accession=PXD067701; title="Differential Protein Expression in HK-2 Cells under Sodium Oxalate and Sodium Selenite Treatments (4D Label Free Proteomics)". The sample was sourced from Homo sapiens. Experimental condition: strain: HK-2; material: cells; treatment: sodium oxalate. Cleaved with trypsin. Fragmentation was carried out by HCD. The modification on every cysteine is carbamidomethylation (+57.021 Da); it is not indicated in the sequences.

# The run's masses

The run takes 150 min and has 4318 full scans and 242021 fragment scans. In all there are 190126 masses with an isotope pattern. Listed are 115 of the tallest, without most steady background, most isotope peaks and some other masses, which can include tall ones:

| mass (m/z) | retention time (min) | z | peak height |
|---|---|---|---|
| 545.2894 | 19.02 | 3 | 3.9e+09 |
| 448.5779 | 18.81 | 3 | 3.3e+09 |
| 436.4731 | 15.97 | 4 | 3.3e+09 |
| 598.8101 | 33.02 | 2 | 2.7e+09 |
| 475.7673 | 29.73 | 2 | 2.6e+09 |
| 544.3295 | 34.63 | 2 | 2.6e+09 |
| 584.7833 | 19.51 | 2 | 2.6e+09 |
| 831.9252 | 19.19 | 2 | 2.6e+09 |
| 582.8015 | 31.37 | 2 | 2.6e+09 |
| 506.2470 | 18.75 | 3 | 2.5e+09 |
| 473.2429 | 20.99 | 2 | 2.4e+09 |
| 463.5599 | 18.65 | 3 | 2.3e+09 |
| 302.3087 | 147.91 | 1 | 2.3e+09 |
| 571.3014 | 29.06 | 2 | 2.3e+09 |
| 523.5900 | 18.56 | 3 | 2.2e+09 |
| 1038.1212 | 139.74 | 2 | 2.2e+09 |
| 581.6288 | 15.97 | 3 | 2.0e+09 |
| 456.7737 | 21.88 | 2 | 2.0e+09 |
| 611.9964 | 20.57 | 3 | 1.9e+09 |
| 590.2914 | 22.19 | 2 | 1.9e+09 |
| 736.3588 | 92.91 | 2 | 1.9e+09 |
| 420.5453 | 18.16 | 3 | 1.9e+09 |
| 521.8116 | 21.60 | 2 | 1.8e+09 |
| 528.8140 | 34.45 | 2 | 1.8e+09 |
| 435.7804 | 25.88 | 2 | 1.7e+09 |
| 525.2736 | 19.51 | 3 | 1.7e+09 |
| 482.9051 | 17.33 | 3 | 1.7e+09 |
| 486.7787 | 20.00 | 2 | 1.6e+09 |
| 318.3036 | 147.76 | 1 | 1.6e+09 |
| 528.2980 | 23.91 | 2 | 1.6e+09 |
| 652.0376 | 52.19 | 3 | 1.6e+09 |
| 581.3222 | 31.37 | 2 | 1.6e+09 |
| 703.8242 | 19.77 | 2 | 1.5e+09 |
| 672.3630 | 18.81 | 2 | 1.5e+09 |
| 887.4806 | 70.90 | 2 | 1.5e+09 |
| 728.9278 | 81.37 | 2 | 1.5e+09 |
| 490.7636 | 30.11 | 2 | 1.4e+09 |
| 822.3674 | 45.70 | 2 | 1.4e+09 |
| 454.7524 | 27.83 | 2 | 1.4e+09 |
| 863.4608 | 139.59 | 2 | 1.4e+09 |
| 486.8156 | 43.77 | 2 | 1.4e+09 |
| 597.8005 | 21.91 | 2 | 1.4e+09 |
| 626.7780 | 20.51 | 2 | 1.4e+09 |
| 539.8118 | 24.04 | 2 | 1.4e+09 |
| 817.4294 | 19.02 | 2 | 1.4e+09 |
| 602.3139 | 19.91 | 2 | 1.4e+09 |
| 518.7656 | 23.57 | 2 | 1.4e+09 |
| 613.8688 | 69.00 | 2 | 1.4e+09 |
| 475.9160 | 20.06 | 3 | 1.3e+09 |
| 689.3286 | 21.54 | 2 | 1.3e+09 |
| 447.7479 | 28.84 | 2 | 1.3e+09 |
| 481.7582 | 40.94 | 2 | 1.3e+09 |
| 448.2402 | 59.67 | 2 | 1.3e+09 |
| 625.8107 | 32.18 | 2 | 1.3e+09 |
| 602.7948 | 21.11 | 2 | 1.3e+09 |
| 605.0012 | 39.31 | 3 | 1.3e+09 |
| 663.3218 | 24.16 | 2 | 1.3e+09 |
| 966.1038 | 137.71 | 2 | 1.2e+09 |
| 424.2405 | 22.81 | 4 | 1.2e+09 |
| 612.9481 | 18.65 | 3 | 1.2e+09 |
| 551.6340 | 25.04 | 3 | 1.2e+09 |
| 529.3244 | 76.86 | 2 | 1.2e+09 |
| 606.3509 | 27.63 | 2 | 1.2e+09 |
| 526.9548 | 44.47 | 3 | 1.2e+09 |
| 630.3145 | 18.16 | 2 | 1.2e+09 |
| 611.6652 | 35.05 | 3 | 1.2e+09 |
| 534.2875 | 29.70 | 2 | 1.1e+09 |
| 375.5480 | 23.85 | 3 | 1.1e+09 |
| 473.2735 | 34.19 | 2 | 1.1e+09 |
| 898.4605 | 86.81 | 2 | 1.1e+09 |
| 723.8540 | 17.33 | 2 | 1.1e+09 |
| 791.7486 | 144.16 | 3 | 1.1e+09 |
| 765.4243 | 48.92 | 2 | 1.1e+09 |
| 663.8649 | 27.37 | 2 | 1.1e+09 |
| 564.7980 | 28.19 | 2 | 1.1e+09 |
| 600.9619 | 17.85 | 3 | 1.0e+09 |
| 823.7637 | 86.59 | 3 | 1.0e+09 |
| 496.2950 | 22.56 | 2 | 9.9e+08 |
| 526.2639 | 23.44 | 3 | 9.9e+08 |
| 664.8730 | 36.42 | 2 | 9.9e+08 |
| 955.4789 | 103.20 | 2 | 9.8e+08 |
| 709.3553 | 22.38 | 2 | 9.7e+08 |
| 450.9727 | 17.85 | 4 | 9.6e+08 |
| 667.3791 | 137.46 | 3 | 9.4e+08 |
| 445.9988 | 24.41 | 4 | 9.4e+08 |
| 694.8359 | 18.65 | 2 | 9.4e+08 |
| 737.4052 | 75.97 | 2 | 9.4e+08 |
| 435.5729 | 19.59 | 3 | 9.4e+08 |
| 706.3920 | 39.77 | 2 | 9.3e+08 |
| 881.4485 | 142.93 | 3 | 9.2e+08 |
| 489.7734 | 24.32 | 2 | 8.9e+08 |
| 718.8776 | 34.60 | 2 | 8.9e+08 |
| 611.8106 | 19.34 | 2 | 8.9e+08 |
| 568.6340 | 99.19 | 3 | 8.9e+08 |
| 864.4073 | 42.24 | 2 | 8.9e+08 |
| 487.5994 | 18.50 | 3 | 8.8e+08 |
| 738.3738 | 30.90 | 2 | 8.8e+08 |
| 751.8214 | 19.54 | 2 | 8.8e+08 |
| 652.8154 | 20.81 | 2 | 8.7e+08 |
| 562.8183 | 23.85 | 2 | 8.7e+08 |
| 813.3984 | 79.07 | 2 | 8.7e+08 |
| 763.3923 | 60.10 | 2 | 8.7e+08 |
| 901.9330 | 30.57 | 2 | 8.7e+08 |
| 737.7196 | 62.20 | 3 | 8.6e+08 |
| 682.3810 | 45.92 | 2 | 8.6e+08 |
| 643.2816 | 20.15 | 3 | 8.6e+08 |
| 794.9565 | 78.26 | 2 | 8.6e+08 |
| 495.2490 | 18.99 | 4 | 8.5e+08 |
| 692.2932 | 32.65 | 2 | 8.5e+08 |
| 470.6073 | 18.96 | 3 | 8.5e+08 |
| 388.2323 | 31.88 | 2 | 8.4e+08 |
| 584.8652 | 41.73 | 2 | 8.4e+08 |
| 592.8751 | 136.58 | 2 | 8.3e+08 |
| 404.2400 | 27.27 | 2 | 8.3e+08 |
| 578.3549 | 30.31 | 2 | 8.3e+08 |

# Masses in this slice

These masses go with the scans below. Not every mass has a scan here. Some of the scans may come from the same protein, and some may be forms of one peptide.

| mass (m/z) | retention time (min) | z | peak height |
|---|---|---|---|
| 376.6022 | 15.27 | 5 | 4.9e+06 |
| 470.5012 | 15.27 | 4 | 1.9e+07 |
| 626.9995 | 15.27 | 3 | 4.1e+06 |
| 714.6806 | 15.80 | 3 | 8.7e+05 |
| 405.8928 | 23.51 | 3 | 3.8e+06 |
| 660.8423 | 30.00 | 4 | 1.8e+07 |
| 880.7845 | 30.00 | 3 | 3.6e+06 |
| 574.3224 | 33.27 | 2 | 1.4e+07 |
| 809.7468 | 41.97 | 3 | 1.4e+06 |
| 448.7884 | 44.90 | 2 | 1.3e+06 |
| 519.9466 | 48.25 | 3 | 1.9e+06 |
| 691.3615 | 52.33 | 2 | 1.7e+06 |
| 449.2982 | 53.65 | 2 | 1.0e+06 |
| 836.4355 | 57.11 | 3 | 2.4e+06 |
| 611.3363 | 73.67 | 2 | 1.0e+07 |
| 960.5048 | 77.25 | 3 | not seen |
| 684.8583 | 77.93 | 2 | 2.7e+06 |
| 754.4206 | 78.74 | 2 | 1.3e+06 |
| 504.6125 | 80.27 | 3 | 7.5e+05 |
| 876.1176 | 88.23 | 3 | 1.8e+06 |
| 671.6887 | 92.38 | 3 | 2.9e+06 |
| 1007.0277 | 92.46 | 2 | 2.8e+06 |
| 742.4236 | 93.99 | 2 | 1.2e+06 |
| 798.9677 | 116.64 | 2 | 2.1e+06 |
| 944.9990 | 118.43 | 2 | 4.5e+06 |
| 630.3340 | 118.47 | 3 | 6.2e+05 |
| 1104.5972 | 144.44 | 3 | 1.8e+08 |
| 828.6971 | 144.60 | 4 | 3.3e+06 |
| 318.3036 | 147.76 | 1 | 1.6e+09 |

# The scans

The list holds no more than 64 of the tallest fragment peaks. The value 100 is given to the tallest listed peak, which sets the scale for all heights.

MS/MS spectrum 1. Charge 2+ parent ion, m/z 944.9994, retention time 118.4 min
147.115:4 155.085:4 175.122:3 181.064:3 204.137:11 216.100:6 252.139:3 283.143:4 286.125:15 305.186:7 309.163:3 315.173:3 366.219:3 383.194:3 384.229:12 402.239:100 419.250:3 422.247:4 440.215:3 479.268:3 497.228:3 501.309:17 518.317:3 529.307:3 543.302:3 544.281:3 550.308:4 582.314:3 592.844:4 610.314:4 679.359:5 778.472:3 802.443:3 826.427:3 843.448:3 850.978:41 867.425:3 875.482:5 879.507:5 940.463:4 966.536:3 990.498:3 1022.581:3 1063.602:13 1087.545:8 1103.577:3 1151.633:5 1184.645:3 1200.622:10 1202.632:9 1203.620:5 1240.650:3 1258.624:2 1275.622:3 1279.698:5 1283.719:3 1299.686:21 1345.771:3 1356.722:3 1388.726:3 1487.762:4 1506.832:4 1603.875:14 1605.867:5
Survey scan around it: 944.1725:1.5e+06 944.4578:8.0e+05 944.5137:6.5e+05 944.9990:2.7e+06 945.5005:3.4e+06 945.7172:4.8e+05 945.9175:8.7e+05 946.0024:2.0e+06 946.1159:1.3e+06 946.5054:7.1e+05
Annotation: 147.115: y1 +K, 204.137: y2 +G, 305.186: y3 +T, 402.239: y4 +P, 501.309: y5 +V, 1022.581: y9, 1151.633: y10 +E, 1279.698: y11 +Q, 1506.832: y14 +GGL, 1603.875: y15 +P, 802.443: y15^2, 850.978: y16^2 +P, 286.125: b3 +MGP, 497.228: b6 +PGG, 610.314: b7 +L, 867.425: b9 +QE, 1487.762: b14, 384.229: y4-18, 582.314: a7, 155.085: GP internal, 252.139: GPP internal, 422.247: PPGGL internal, 550.308: PPGGLQ internal
Leading candidate: MGPPGGLQEFNFIVPTGK [0.99]
From: Far upstream element-binding protein 1 (FUBP1, Q96AE4)

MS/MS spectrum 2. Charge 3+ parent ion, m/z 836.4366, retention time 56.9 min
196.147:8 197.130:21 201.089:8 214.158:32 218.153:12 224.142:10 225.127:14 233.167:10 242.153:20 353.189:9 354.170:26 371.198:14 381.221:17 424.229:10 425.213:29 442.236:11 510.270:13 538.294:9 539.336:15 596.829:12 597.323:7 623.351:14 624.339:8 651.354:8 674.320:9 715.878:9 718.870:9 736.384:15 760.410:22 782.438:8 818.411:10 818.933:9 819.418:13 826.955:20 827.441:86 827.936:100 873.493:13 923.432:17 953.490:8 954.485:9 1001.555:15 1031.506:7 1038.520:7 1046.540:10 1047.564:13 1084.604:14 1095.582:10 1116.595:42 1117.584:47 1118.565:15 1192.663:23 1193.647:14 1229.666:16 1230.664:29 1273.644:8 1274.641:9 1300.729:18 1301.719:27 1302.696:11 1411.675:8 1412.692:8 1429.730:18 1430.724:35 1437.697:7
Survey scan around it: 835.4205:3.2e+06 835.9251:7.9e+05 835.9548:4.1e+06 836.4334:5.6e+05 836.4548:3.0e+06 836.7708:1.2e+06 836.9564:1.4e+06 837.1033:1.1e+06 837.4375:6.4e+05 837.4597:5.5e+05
Annotation: 539.336: y5, 782.438: y8 +AAT, 1095.582: y11 +PSE, 1192.663: y12 +P, 596.829: y12^2, 953.490: y18^2, 1038.520: y20^2 +GL, 1412.692: b14, 623.351: y6-17, 1046.540: b11-18
Leading candidate: GSISSGLEFVSHNPPSEAATPPVAR [0.90]
From: Ataxin-2 (ATXN2, Q99700)

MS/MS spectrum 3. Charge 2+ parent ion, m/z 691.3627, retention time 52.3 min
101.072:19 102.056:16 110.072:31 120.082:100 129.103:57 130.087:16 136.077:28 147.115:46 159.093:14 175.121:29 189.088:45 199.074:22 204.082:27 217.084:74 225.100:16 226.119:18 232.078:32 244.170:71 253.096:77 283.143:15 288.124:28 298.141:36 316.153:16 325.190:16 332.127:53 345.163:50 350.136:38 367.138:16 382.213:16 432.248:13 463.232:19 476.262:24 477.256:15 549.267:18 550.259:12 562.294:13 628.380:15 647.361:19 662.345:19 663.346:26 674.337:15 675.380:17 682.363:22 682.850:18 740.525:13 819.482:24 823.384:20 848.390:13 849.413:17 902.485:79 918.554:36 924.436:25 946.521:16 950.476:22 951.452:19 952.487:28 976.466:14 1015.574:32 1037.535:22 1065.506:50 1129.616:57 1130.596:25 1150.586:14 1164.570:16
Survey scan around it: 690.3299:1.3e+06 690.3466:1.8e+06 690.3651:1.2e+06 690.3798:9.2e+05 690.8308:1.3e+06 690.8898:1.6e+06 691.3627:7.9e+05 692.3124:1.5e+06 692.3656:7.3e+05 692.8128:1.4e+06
Annotation: 175.121: y1 +R, 1015.574: y8, 1129.616: y9 +N, 253.096: b2 +DH, 367.138: b3 +N, 225.100: a2, 682.850: precursor-17^2, 110.072: H immonium, 159.093: W immonium
Leading candidate: DHNSNWNLLIR [0.40]; or none of these [0.60]
From: Coiled-coil domain-containing protein 134 (CCDC134, Q9H6E4), if the peptide is right

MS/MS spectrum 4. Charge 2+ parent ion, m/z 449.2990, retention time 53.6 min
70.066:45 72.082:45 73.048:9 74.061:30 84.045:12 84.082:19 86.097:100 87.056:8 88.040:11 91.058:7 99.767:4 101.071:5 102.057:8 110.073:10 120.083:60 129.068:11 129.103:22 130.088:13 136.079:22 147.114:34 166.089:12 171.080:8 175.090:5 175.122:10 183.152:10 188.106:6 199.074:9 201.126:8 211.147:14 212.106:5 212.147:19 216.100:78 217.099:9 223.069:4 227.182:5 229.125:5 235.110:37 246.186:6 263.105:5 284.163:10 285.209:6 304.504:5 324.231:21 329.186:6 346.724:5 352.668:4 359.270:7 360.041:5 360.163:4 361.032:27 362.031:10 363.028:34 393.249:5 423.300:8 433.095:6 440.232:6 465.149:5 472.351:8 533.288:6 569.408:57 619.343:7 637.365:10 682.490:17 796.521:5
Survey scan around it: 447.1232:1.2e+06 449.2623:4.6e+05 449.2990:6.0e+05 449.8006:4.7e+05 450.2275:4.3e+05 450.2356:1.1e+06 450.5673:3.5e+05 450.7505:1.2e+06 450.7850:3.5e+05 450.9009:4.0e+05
Annotation: 147.114: y1 +K, 246.186: y2 +V, 359.270: y3 +L, 472.351: y4 +L, 569.408: y5 +P, 285.209: y5^2, 682.490: y6 +I, 796.521: y7 +N, 216.100: b2 +TN, 329.186: b3 +I, 129.103: y1-18, 130.088: y1-17, 199.074: b2-17, 74.061: a1, 188.106: a2, 183.152: IP-28 internal, 211.147: IP internal, 324.231: IPL internal, 423.300: PLLV internal, 70.066: P immonium, 72.082: V immonium, 84.082: K-17 immonium, 86.097: L/I immonium, 87.056: N immonium
Leading candidate: TNIPLLVK [0.99]
From: Importin-9 (IPO9, Q96P70)

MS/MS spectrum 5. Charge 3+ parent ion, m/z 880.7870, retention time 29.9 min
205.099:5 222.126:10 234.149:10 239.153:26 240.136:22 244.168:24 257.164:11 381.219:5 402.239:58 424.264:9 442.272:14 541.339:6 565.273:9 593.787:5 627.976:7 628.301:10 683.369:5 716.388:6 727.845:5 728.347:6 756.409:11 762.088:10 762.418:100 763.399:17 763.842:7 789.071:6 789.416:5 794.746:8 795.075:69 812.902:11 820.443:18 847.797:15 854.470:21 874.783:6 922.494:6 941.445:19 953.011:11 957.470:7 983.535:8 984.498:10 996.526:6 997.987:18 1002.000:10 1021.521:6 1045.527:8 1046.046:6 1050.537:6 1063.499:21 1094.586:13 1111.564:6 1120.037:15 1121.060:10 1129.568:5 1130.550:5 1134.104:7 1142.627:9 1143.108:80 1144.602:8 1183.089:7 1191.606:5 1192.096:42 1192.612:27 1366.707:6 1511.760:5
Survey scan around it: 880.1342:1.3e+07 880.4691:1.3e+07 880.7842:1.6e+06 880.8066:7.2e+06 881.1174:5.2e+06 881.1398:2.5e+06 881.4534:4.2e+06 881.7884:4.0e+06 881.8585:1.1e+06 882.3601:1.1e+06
Annotation: 234.149: y2 +SK, 402.239: y4 +PA, 1511.760: y15, 756.409: y15^2, 240.136: b5^2, 683.369: b7 +GF, 820.443: b8 +H, 957.470: b9 +H, 565.273: b11^2 +GD, 593.787: b12^2 +G, 727.845: b15^2 +PGN, 812.902: b17^2 +AV, 941.445: b19^2 +QE, 997.987: b20^2 +I, 1063.499: b21^2 +M, 1120.037: b22^2 +I, 1121.060: y22-18^2, 1111.564: b22-17^2, 874.783: precursor-18^3, 728.347: b15^2 isotope
Leading candidate: GRPAPGFHHGDGPGNAVQEIMIPASK [0.90]
From: Far upstream element-binding protein 1 (FUBP1, Q96AE4)

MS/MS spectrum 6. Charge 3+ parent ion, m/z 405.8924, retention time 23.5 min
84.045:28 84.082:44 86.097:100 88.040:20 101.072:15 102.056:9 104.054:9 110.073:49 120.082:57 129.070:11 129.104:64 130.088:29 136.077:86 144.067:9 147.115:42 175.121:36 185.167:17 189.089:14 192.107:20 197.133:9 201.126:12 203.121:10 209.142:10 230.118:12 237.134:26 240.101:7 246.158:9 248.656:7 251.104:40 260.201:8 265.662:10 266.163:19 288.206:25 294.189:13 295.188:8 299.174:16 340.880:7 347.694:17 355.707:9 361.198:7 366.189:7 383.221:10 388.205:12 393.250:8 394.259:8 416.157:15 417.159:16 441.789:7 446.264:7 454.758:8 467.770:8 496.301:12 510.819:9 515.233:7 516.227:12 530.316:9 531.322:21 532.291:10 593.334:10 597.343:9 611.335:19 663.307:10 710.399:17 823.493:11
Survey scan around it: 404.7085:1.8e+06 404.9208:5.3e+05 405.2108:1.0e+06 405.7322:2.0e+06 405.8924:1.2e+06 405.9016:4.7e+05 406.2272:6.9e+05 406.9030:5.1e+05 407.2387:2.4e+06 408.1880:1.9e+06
Annotation: 175.121: y1 +R, 246.158: y2 +A, 383.221: y3 +H, 496.301: y4 +L, 248.656: y4^2, 611.335: y5 +D, 710.399: y6 +V, 355.707: y6^2, 823.493: y7 +L, 366.189: y3-17, 467.770: y8-17^2, 84.045: Q-17 immonium, 86.097: L/I immonium, 88.040: D immonium, 101.072: Q immonium, 110.073: H immonium, 136.077: Y immonium
Leading candidate: YTQLVDLHAR [0.90]
From: Phospholipid hydroperoxide glutathione peroxidase GPX4 (GPX4, P36969)

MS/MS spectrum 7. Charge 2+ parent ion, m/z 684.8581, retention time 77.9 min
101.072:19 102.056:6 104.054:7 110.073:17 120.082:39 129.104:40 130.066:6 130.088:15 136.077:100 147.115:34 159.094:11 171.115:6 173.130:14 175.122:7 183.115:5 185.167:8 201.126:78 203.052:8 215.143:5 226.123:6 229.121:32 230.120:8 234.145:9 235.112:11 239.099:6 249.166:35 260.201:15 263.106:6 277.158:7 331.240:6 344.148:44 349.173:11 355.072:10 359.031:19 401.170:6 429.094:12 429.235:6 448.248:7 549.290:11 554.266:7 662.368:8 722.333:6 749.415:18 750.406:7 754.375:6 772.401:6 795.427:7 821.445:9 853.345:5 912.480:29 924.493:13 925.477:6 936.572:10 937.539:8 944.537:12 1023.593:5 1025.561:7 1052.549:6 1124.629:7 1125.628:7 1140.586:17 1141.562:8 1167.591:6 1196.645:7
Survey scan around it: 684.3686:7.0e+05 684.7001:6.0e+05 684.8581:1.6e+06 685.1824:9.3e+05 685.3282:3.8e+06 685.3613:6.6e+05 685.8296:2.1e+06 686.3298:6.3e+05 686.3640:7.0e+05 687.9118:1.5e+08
Annotation: 147.115: y1 +K, 234.145: y2 +S, 349.173: y3 +D, 448.248: y4 +V, 549.290: y5 +T, 662.368: y6 +L, 749.415: y7 +S, 912.480: y8 +Y, 1025.561: y9 +I, 1140.586: y10 +D, 229.121: b2 +DI, 344.148: b3 +D, 129.104: y1-18, 130.088: y1-17, 201.126: a2, 215.143: LT internal, 277.158: IY internal, 429.235: LTVD internal, 136.077: Y immonium
Leading candidate: DIDIYSLTVDSK [0.99]
From: Inter-alpha-trypsin inhibitor heavy chain H4 (ITIH4, Q3T052, Bos taurus), a common contaminant

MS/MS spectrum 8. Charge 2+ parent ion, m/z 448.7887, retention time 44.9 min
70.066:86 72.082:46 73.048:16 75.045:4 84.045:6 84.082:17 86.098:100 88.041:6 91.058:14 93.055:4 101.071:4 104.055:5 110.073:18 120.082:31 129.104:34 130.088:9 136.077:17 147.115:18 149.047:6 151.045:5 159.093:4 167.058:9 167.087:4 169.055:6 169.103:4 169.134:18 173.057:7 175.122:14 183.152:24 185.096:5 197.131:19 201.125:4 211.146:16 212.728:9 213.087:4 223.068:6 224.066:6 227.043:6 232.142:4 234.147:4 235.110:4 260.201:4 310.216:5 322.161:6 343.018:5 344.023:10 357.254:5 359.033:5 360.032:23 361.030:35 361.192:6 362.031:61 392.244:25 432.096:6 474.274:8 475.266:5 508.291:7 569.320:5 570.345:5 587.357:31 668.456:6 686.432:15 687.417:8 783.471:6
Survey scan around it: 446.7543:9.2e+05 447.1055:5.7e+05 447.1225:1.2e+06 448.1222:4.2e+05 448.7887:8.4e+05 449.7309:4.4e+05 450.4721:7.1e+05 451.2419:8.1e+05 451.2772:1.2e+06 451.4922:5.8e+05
Annotation: 175.122: y1 +R, 232.142: y2 +G, 361.192: y3 +E, 474.274: y4 +L, 587.357: y5 +L, 686.432: y6 +V, 783.471: y7 +P, 392.244: y7^2, 211.146: b2 +IP, 310.216: b3 +V, 183.152: a2, 169.134: PV-28 internal, 197.131: PV internal, 70.066: P immonium, 72.082: V immonium, 84.045: E-18 immonium, 86.098: L/I immonium
Leading candidate: IPVLLEGR [0.99]
From: ATP-dependent DNA helicase DDX31 (DDX31, Q9H8H2)

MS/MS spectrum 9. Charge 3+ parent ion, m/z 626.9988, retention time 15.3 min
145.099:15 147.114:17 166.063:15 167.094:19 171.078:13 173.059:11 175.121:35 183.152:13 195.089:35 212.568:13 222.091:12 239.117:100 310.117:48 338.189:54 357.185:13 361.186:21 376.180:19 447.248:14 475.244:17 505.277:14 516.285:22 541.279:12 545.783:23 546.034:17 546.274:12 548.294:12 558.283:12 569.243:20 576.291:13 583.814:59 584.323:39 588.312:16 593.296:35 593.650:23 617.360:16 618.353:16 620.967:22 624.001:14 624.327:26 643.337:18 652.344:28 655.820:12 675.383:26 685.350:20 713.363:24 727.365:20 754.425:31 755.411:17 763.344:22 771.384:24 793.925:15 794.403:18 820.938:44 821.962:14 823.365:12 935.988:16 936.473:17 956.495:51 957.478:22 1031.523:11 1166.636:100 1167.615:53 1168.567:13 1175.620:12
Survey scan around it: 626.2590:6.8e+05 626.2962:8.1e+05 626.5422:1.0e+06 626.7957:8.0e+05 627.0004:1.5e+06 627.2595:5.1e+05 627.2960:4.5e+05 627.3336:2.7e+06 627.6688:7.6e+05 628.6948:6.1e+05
Annotation: 147.114: y1 +K, 361.186: y6^2, 548.294: y9^2 +FAR, 1166.636: y10 +A, 583.814: y10^2, 584.323: b5, 713.363: b6 +E, 357.185: b6^2
Leading candidate: NRAIEEAFARAQVEM(+15.99)K [0.90]
From: Kinesin-like protein KIFC3 (KIFC3, Q9BVG8)

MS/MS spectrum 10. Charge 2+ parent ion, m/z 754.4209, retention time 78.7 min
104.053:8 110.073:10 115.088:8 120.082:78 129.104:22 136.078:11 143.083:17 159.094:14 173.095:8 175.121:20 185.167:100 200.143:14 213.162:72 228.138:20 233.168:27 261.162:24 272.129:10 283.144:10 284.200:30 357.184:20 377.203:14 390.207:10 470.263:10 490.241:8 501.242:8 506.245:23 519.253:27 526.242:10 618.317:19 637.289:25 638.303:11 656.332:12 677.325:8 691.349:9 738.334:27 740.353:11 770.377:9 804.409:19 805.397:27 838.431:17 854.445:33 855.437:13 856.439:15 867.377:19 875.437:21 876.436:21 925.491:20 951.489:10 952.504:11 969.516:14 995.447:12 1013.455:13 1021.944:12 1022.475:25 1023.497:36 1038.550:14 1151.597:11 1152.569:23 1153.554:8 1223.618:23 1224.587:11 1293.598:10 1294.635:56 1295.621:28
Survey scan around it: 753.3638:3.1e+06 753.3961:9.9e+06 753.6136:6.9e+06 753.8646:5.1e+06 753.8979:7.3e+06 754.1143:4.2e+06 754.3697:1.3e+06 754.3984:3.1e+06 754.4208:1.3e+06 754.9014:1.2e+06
Annotation: none
Leading candidate: not identified

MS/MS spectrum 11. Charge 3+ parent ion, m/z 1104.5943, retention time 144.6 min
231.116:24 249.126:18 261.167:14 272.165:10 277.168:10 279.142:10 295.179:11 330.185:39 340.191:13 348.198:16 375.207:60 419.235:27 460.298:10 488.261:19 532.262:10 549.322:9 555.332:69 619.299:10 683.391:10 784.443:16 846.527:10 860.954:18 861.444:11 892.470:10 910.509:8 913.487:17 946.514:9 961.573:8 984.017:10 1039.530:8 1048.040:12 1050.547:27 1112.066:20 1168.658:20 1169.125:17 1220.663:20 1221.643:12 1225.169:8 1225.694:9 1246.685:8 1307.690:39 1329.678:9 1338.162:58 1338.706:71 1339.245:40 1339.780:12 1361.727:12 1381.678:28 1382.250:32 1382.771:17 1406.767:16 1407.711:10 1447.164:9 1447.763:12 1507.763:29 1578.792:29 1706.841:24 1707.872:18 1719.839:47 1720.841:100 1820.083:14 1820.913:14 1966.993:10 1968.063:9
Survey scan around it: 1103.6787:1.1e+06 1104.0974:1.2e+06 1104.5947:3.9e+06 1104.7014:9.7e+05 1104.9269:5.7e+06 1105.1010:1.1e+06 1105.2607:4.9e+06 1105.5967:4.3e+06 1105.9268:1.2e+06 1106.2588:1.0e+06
Annotation: 555.332: y5, 683.391: y6 +Q, 784.443: y7 +T, 913.487: y8 +E, 1050.547: y9 +H, 1220.663: y11 +GL, 1307.690: y12 +S, 1406.767: y13 +V, 1507.763: y14 +T, 910.509: y17^2 +LQA, 984.017: y18^2 +F, 1048.040: y19^2 +Q, 1112.066: y20^2 +Q, 1225.169: y22^2 +LI, 249.126: b2 +FT, 348.198: b3 +V, 419.235: b4 +A, 1039.530: y19-17^2, 1329.678: y24-17^2, 231.116: b2-18, 330.185: b3-18, 532.262: b5-18, 619.299: b6-18, 272.165: TVA internal, 340.191: PEL internal
Leading candidate: FTVAMSPELIQQFLQATVSGLHETQPPSVR [0.99]
From: Importin-9 (IPO9, Q96P70)

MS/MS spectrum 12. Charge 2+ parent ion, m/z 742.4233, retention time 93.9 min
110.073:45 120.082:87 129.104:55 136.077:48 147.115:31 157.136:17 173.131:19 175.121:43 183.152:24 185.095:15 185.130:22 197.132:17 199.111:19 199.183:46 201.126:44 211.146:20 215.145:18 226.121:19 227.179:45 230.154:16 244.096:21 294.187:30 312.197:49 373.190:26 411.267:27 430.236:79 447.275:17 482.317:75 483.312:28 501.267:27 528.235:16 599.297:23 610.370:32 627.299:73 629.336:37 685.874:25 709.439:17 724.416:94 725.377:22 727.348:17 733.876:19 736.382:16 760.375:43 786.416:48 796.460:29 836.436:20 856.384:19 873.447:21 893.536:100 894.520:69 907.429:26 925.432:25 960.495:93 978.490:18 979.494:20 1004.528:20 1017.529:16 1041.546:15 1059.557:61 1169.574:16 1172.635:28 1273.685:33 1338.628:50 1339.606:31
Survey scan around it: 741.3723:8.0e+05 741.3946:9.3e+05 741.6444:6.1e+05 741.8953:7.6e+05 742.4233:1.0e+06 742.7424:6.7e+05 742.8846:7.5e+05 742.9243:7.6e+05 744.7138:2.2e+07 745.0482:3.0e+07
Annotation: 147.115: y1 +K, 430.236: y4 +PAD, 501.267: y5 +A, 629.336: y6 +Q, 760.375: y7 +M, 873.447: y8 +I, 960.495: y9 +S, 1059.557: y10 +V, 1172.635: y11 +L, 1273.685: y12 +T, 685.874: y13^2 +P, 211.146: b2 +IP, 312.197: b3 +T, 129.104: y1-18, 1041.546: y10-18, 294.187: b3-18, 183.152: a2, 411.267: PTLV internal
Leading candidate: IPTLVSIMQAPADK [0.99]
From: Importin-9 (IPO9, Q96P70)

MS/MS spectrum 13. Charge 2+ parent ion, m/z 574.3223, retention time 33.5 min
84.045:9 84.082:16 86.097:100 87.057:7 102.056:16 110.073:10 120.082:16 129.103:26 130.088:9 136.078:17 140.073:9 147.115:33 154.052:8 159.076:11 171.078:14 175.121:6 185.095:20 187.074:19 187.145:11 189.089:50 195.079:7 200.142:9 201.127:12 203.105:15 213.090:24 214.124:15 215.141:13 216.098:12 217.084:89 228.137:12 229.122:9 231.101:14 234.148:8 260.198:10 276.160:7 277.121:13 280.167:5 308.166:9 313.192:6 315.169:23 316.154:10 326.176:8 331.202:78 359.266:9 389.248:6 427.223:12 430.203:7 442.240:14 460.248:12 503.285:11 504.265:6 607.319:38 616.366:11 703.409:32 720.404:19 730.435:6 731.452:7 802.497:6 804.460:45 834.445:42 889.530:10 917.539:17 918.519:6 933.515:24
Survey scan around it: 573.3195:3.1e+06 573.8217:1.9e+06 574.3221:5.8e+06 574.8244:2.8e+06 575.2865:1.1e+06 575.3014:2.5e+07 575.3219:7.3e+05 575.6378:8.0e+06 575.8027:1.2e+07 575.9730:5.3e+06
Annotation: 147.115: y1 +K, 276.160: y2 +E, 389.248: y3 +L, 503.285: y4 +N, 616.366: y5 +L, 703.409: y6 +S, 804.460: y7 +T, 917.539: y8 +L, 231.101: b2 +ET, 129.103: y1-18, 130.088: y1-17, 213.090: b2-18, 326.176: b3-18, 427.223: b4-18, 102.056: a1, 203.105: a2, 315.169: SLN internal, 84.045: E-18 immonium, 84.082: K-17 immonium, 86.097: L/I immonium, 87.057: N immonium
Leading candidate: ETLTSLNLEK [0.99]
From: Protein FAM162A (FAM162A, Q96A26)

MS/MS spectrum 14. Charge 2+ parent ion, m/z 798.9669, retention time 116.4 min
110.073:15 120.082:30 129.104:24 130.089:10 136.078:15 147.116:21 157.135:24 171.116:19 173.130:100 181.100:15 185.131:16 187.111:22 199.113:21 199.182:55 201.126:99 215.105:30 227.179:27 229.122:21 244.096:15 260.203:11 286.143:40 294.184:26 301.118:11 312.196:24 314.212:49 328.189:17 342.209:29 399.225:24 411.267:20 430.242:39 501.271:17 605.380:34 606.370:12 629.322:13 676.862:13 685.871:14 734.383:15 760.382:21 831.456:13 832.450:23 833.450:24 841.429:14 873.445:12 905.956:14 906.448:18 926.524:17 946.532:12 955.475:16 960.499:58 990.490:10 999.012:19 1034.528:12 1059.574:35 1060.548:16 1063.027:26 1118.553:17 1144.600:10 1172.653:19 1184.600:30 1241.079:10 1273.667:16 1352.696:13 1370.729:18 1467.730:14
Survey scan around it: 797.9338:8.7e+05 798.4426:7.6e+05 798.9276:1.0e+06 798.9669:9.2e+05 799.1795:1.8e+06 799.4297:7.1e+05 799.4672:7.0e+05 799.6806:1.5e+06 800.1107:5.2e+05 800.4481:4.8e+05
Compared with scan 12, the neutral mass is about 113.09 Da heavier. Recurring here: scan 12's y1, y5, y6, y8, y9, y11, y12 and y13^2.
Annotation: 147.116: y1 +K, 501.271: y5, 629.322: y6 +Q, 873.445: y8 +IM, 960.499: y9 +S, 1172.653: y11 +LV, 1273.667: y12 +T, 1370.729: y13 +P, 685.871: y13^2, 227.179: b2 +LI, 129.104: y1-18, 130.089: y1-17, 676.862: y13-18^2, 199.182: a2
Leading candidate: LIPTLVSIMQAPADK [0.99]
From: Importin-9 (IPO9, Q96P70)

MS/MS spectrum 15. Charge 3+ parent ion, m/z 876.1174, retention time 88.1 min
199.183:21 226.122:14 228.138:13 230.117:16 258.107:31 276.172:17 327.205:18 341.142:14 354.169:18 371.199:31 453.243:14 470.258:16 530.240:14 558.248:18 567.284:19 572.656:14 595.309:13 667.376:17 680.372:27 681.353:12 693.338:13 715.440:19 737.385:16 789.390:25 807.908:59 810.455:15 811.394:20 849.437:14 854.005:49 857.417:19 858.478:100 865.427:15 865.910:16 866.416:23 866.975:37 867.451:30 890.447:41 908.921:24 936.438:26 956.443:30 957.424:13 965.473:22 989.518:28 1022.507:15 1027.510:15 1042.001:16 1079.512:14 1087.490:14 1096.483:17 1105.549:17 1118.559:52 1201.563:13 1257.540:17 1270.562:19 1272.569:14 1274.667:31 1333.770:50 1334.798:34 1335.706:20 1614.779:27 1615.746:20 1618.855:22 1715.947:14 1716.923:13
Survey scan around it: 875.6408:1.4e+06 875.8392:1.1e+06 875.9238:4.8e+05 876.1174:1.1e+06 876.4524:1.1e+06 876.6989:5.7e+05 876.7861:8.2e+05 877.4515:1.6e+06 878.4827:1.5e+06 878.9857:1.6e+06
Annotation: 595.309: y5, 789.390: y7 +GH, 890.447: y8 +T, 989.518: y9 +V, 1118.559: y10 +E, 1614.779: y15, 908.921: y17^2 +SD, 965.473: y18^2 +L, 258.107: b2 +QE, 371.199: b3 +L, 470.258: b4 +V, 693.338: y13-17^2, 956.443: y18-18^2, 354.169: b3-17, 453.243: b4-17, 567.284: b5-17, 680.372: b6-17, 230.117: a2, 327.205: LVN internal
Leading candidate: QELVNLLSDPDQGVEVTGHFETAK [0.90]
From: Inter-alpha-trypsin inhibitor heavy chain H4 (ITIH4, Q3T052, Bos taurus), a common contaminant

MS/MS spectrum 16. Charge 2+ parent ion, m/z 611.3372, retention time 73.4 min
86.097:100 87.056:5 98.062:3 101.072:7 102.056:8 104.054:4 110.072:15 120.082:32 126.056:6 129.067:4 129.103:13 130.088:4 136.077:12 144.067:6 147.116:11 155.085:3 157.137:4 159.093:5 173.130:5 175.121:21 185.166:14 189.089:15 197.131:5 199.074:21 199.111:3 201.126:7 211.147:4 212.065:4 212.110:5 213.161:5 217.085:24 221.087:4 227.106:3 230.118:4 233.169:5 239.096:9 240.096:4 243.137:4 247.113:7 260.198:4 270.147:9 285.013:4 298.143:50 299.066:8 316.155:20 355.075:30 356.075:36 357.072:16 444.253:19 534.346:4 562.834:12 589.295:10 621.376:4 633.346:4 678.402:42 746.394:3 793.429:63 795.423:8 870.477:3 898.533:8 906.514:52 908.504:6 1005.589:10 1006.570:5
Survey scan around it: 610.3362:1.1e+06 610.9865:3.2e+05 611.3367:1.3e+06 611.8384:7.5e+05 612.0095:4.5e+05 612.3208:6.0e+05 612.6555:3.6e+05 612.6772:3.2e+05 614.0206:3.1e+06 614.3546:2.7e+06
Annotation: 175.121: y1 +R, 534.346: y4 +FIV, 621.376: y5 +S, 678.402: y6 +G, 793.429: y7 +D, 906.514: y8 +I, 1005.589: y9 +V, 217.085: b2 +DT, 316.155: b3 +V, 199.074: b2-18, 298.143: b3-18, 189.089: a2, 173.130: TV-28 internal, 185.166: VI-28 internal, 201.126: TV internal, 213.161: VI internal, 86.097: L/I immonium, 120.082: F immonium
Leading candidate: DTVIDGSFIVR [0.99]
From: Inter-alpha-trypsin inhibitor heavy chain H4 (ITIH4, Q3T052, Bos taurus), a common contaminant

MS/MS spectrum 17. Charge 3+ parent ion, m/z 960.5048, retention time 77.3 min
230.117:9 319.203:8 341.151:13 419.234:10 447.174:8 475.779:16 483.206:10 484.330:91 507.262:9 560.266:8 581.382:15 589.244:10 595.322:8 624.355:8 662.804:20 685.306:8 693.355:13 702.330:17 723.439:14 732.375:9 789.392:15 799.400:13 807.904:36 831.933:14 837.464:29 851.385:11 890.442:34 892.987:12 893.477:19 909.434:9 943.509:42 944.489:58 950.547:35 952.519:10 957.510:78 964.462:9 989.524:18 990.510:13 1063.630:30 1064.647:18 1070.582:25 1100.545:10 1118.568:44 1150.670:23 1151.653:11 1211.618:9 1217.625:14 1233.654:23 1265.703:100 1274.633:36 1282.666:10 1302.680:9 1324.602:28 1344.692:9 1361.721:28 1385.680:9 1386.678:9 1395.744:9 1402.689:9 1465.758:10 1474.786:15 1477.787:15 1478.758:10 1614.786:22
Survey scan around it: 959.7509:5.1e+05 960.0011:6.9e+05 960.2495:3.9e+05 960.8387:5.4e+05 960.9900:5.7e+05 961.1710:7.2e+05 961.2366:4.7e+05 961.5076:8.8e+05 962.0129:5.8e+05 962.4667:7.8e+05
Relative to scan 15, this peptide measures about 253.16 Da heavier. Recurring here: that scan's y5, y7, y8, y9, y10 and y15. Moved by the same mass: scan 15's b3 to 624.355 (b5 here).
Annotation: 319.203: y3 +TAK, 595.322: y5 +FE, 732.375: y6 +H, 789.392: y7 +G, 890.442: y8 +T, 989.524: y9 +V, 1118.568: y10 +E, 1217.625: y11 +V, 1274.633: y12 +G, 1402.689: y13 +Q, 1614.786: y15 +PD, 807.904: y15^2, 624.355: b5, 837.464: b7 +VN, 419.234: b7^2, 950.547: b8 +L, 475.779: b8^2, 1063.630: b9 +L, 1150.670: b10 +S, 1265.703: b11 +D, 1477.787: b13 +PD, 831.933: b15^2 +QG, 1100.545: y10-18, 1385.680: y13-17, 693.355: y13-17^2, 799.400: y15-17^2, 341.151: PDQ internal, 1386.678: y13-17 isotope
Leading candidate: RPQELVNLLSDPDQGVEVTGHFETAK [0.99]
From: Inter-alpha-trypsin inhibitor heavy chain H4 (ITIH4, Q3T052, Bos taurus), a common contaminant

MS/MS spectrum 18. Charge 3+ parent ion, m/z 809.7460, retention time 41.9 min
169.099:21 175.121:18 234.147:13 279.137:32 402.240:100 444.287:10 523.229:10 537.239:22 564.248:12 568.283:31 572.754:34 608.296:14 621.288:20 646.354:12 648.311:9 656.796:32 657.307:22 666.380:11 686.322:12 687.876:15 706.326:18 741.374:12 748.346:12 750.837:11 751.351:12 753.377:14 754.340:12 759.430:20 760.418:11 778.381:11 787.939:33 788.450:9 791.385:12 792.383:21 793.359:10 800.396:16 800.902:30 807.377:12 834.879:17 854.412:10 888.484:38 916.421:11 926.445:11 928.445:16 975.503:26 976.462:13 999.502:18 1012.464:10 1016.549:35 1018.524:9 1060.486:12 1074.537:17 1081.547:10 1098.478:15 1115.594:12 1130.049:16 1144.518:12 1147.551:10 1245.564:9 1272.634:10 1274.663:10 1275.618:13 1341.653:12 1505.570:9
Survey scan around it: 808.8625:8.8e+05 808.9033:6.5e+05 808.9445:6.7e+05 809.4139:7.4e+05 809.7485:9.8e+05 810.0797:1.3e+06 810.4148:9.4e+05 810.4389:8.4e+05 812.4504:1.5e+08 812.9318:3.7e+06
Compared with scan 5, the neutral mass is about 213.12 Da lighter. Recurring here: that scan's y2 and y4. Moved by the same mass, divided by the ion's charge: scan 5's b15^2 to 621.288 (b13^2 here), b17^2 to 706.326 (b15^2 here), b19^2 to 834.879 (b17^2 here).
Annotation: 234.147: y2 +SK, 402.240: y4 +PA, 646.354: y6 +MI, 759.430: y7 +I, 888.484: y8 +E, 1016.549: y9 +Q, 1115.594: y10 +V, 1081.547: y21^2, 1130.049: y22^2 +P, 169.099: b2 +PA, 916.421: b9, 564.248: b12^2 +GPG, 621.288: b13^2 +N, 656.796: b14^2 +A, 706.326: b15^2 +V, 834.879: b17^2 +QE, 999.502: y9-17
Leading candidate: PAPGFHHGDGPGNAVQEIMIPASK [0.99]
From: Far upstream element-binding protein 1 (FUBP1, Q96AE4)

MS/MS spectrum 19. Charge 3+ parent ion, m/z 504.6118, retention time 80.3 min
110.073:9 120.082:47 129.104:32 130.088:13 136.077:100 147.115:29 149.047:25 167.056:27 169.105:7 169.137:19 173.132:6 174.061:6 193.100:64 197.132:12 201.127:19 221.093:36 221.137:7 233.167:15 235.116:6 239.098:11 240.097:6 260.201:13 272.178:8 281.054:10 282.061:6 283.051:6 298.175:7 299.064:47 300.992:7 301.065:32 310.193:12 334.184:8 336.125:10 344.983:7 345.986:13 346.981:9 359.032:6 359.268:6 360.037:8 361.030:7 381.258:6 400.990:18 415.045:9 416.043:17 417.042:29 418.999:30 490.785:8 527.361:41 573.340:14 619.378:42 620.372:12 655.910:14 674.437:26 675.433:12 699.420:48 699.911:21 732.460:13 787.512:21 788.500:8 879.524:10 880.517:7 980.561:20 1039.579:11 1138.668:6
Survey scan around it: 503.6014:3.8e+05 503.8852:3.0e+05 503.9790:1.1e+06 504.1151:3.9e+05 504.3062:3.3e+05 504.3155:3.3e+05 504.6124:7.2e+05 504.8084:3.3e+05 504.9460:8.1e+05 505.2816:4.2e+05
Annotation: 272.178: y2 +PR, 619.378: y5 +PHL, 310.193: y5^2, 732.460: y6 +L, 879.524: y7 +F, 980.561: y8 +T, 490.785: y8^2, 221.093: b2 +YG, 336.125: b3 +D, 193.100: a2, 110.073: H immonium, 120.082: F immonium, 136.077: Y immonium
Leading candidate: YGDPVTFLPHLPR [0.99]
From: E3 ubiquitin-protein ligase RNF213 (RNF213, Q63HN8)

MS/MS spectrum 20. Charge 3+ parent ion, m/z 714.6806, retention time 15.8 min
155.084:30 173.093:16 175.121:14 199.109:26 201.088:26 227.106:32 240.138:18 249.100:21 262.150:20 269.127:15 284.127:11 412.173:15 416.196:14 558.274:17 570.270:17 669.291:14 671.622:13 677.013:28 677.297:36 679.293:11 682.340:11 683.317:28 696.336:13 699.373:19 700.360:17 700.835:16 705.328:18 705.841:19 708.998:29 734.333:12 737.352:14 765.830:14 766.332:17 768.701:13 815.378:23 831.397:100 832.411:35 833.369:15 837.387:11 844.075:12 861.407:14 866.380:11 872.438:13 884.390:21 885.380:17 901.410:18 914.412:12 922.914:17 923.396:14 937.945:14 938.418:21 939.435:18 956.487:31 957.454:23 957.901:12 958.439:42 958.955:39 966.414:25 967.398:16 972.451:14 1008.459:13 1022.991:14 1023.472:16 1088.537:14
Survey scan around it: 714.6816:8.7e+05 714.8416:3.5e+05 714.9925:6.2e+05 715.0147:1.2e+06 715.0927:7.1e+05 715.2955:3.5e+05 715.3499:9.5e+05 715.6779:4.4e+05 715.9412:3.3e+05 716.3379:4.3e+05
Annotation: 175.121: y1 +R, 262.150: y2 +S, 734.333: y6, 831.397: y7 +P, 416.196: y7^2, 1088.537: y9 +EK, 737.352: y13^2, 958.439: y17^2, 1022.991: y18^2 +E, 227.106: b2 +PE, 284.127: b3 +G, 669.291: b6 +QEQ, 884.390: b8 +SQ, 866.380: b8-18, 966.414: b9-17, 696.336: b13-17^2, 199.109: a2, 708.998: precursor-17^3
Leading candidate: PEGQEQSQVAEKPVEDESR [0.99]
From: Inter-alpha-trypsin inhibitor heavy chain H4 (ITIH4, Q3T052, Bos taurus), a common contaminant

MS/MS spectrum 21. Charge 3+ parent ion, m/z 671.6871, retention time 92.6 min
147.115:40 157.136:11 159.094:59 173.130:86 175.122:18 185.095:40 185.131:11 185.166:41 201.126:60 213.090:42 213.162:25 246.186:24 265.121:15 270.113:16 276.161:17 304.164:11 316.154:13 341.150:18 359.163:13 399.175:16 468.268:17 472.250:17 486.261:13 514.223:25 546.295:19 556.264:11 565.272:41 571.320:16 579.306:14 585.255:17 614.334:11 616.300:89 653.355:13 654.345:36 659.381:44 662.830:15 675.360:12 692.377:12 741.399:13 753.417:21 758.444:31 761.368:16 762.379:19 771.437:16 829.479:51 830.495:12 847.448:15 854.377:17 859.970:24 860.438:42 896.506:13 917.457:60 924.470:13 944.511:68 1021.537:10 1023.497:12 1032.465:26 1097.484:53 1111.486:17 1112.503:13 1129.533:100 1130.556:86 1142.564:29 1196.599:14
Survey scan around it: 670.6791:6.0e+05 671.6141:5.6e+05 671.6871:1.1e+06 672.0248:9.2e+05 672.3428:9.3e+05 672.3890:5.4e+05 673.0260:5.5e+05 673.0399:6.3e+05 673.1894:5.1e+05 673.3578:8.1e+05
Annotation: 147.115: y1 +K, 276.161: y2 +E, 616.300: y5 +PQD, 860.438: y7 +PF, 917.457: y8 +G, 1032.465: y9 +D, 1129.533: y10 +P, 565.272: y10^2, 201.126: b2 +TV, 771.437: b8, 1112.503: y10-17, 556.264: y10-18^2, 662.830: y12-17^2, 654.345: b7-18, 753.417: b8-18, 173.130: a2, 270.113: PDG internal, 341.150: PQD internal, 359.163: TAAD internal
Leading candidate: TVLTAADVLPDGPFPQDEK [0.90]
From: Coiled-coil domain-containing protein 134 (CCDC134, Q9H6E4)

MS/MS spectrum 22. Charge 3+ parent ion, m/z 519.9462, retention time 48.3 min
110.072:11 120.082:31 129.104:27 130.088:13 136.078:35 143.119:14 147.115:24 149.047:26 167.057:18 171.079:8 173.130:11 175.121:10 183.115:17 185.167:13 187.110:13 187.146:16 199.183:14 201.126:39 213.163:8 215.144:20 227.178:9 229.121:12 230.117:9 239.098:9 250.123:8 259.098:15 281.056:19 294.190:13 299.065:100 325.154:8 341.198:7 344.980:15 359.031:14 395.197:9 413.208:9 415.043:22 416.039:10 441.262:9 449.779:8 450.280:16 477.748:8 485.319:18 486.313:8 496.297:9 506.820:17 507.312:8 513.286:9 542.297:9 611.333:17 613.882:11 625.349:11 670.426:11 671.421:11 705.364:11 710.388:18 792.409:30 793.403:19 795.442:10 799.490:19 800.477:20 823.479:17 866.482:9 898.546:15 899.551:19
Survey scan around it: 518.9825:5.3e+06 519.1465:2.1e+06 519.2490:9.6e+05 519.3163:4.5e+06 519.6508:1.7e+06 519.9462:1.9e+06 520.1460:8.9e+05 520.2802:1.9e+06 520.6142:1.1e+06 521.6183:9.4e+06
Compared with scan 6, this peptide measures about 342.16 Da heavier. Recurring here: scan 6's y1, y4, y5, y6 and y7.
Annotation: 175.121: y1 +R, 496.297: y4 +LHA, 611.333: y5 +D, 710.388: y6 +V, 823.479: y7 +L, 229.121: b2 +EV, 325.154: b3-18, 201.126: a2, 110.072: H immonium, 136.078: Y immonium
Leading candidate: EVNYTQLVDLHAR [0.80]; or none of these [0.20]
From: Phospholipid hydroperoxide glutathione peroxidase GPX4 (GPX4, P36969), if the peptide is right

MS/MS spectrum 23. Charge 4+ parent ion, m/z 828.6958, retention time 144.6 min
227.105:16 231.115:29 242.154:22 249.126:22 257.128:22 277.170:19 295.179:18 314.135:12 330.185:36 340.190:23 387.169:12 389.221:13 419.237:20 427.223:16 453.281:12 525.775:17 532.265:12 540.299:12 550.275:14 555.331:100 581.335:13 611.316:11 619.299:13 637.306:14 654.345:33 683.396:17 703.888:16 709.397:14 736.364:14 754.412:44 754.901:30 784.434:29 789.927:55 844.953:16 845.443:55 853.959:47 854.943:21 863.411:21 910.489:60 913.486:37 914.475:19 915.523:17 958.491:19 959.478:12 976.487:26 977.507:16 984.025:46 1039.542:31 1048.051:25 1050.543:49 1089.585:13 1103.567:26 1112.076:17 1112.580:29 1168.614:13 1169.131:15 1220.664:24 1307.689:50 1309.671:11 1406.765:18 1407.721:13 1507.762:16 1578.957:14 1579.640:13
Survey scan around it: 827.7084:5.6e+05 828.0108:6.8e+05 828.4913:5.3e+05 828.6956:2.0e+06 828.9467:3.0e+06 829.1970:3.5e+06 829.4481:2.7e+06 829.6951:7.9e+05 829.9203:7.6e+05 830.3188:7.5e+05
The same neutral mass as scan 11, in a different charge state and at about the same time. Recurring here: scan 11's y11, y12, y13, y14, y17^2, y18^2, y19^2 and y20^2.
Annotation: 555.331: y5, 683.396: y6 +Q, 784.434: y7 +T, 913.486: y8 +E, 1050.543: y9 +H, 525.775: y9^2, 1220.664: y11 +GL, 1307.689: y12 +S, 654.345: y12^2, 1406.765: y13 +V, 703.888: y13^2, 1507.762: y14 +T, 754.412: y14^2, 789.927: y15^2 +A, 853.959: y16^2 +Q, 910.489: y17^2 +L, 984.025: y18^2 +F, 1048.051: y19^2 +Q, 1112.076: y20^2 +Q, 1168.614: y21^2 +I, 249.126: b2 +FT, 419.237: b4 +VA, 550.275: b5 +M, 637.306: b6 +S, 863.411: b8 +PE, 976.487: b9 +L, 1089.585: b10 +I, 844.953: y16-18^2, 845.443: y16-17^2, 1039.542: y19-17^2, 1103.567: y20-17^2, 231.115: b2-18, 330.185: b3-18, 532.265: b5-18, 619.299: b6-18, 958.491: b9-18, 227.105: PE internal, 242.154: IQ internal, 257.128: QQ internal, 314.135: SPE internal, 340.190: PEL internal, 389.221: QFL internal, 427.223: SPEL internal, 581.335: PELIQ internal, 709.397: PELIQQ internal, 1112.580: y20^2 isotope
Leading candidate: FTVAMSPELIQQFLQATVSGLHETQPPSVR [0.99]
From: Importin-9 (IPO9, Q96P70)

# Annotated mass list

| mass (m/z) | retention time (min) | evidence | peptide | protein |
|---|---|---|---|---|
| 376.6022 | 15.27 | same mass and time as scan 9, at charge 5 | NRAIEEAFARAQVEM(+15.99)K | KIFC3 |
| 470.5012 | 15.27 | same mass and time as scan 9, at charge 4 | NRAIEEAFARAQVEM(+15.99)K | KIFC3 |
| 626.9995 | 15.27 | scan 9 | NRAIEEAFARAQVEM(+15.99)K | KIFC3 |
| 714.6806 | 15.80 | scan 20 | PEGQEQSQVAEKPVEDESR | ITIH4 of Bos taurus, a contaminant |
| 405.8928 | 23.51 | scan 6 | YTQLVDLHAR | GPX4 |
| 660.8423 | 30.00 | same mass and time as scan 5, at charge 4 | GRPAPGFHHGDGPGNAVQEIMIPASK | FUBP1 |
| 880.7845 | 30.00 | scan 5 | GRPAPGFHHGDGPGNAVQEIMIPASK | FUBP1 |
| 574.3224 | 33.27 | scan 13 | ETLTSLNLEK | FAM162A |
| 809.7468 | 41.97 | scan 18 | PAPGFHHGDGPGNAVQEIMIPASK | FUBP1 |
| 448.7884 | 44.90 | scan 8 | IPVLLEGR | DDX31 |
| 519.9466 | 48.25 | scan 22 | EVNYTQLVDLHAR (uncertain) | GPX4, if the peptide is right |
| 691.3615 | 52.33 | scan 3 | DHNSNWNLLIR (only a guess) | CCDC134, if the peptide is right |
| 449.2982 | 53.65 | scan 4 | TNIPLLVK | IPO9 |
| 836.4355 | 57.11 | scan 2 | GSISSGLEFVSHNPPSEAATPPVAR | ATXN2 |
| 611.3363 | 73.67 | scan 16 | DTVIDGSFIVR | ITIH4 of Bos taurus, a contaminant |
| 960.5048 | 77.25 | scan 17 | RPQELVNLLSDPDQGVEVTGHFETAK | ITIH4 of Bos taurus, a contaminant |
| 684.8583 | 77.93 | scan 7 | DIDIYSLTVDSK | ITIH4 of Bos taurus, a contaminant |
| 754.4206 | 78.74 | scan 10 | unassigned | - |
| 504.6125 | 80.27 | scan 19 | YGDPVTFLPHLPR | RNF213 |
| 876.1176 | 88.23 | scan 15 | QELVNLLSDPDQGVEVTGHFETAK | ITIH4 of Bos taurus, a contaminant |
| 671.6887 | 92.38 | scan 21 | TVLTAADVLPDGPFPQDEK | CCDC134 |
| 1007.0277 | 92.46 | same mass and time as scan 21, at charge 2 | TVLTAADVLPDGPFPQDEK | CCDC134 |
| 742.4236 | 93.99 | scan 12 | IPTLVSIMQAPADK | IPO9 |
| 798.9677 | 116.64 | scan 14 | LIPTLVSIMQAPADK | IPO9 |
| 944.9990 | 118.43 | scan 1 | MGPPGGLQEFNFIVPTGK | FUBP1 |
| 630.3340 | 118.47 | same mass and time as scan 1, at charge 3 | MGPPGGLQEFNFIVPTGK | FUBP1 |
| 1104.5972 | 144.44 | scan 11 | FTVAMSPELIQQFLQATVSGLHETQPPSVR | IPO9 |
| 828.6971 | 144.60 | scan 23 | FTVAMSPELIQQFLQATVSGLHETQPPSVR | IPO9 |
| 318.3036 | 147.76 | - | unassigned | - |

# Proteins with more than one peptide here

- Scans 1, 5 and 18: 3 peptides of Far upstream element-binding protein 1 (FUBP1, Q96AE4). These scans cover residues 171-196 and 370-387 of its 644 residues.
- Scans 4, 11, 12, 14 and 23: 4 peptides of Importin-9 (IPO9, Q96P70). These scans cover residues 505-534, 647-661 and 909-916 of its 1041 residues.
- Scans 7, 15, 16, 17 and 20: 5 peptides of Inter-alpha-trypsin inhibitor heavy chain H4 (ITIH4, Q3T052, Bos taurus), a common contaminant. These scans cover residues 33-44, 231-241, 597-615 and 738-763 of its 916 residues.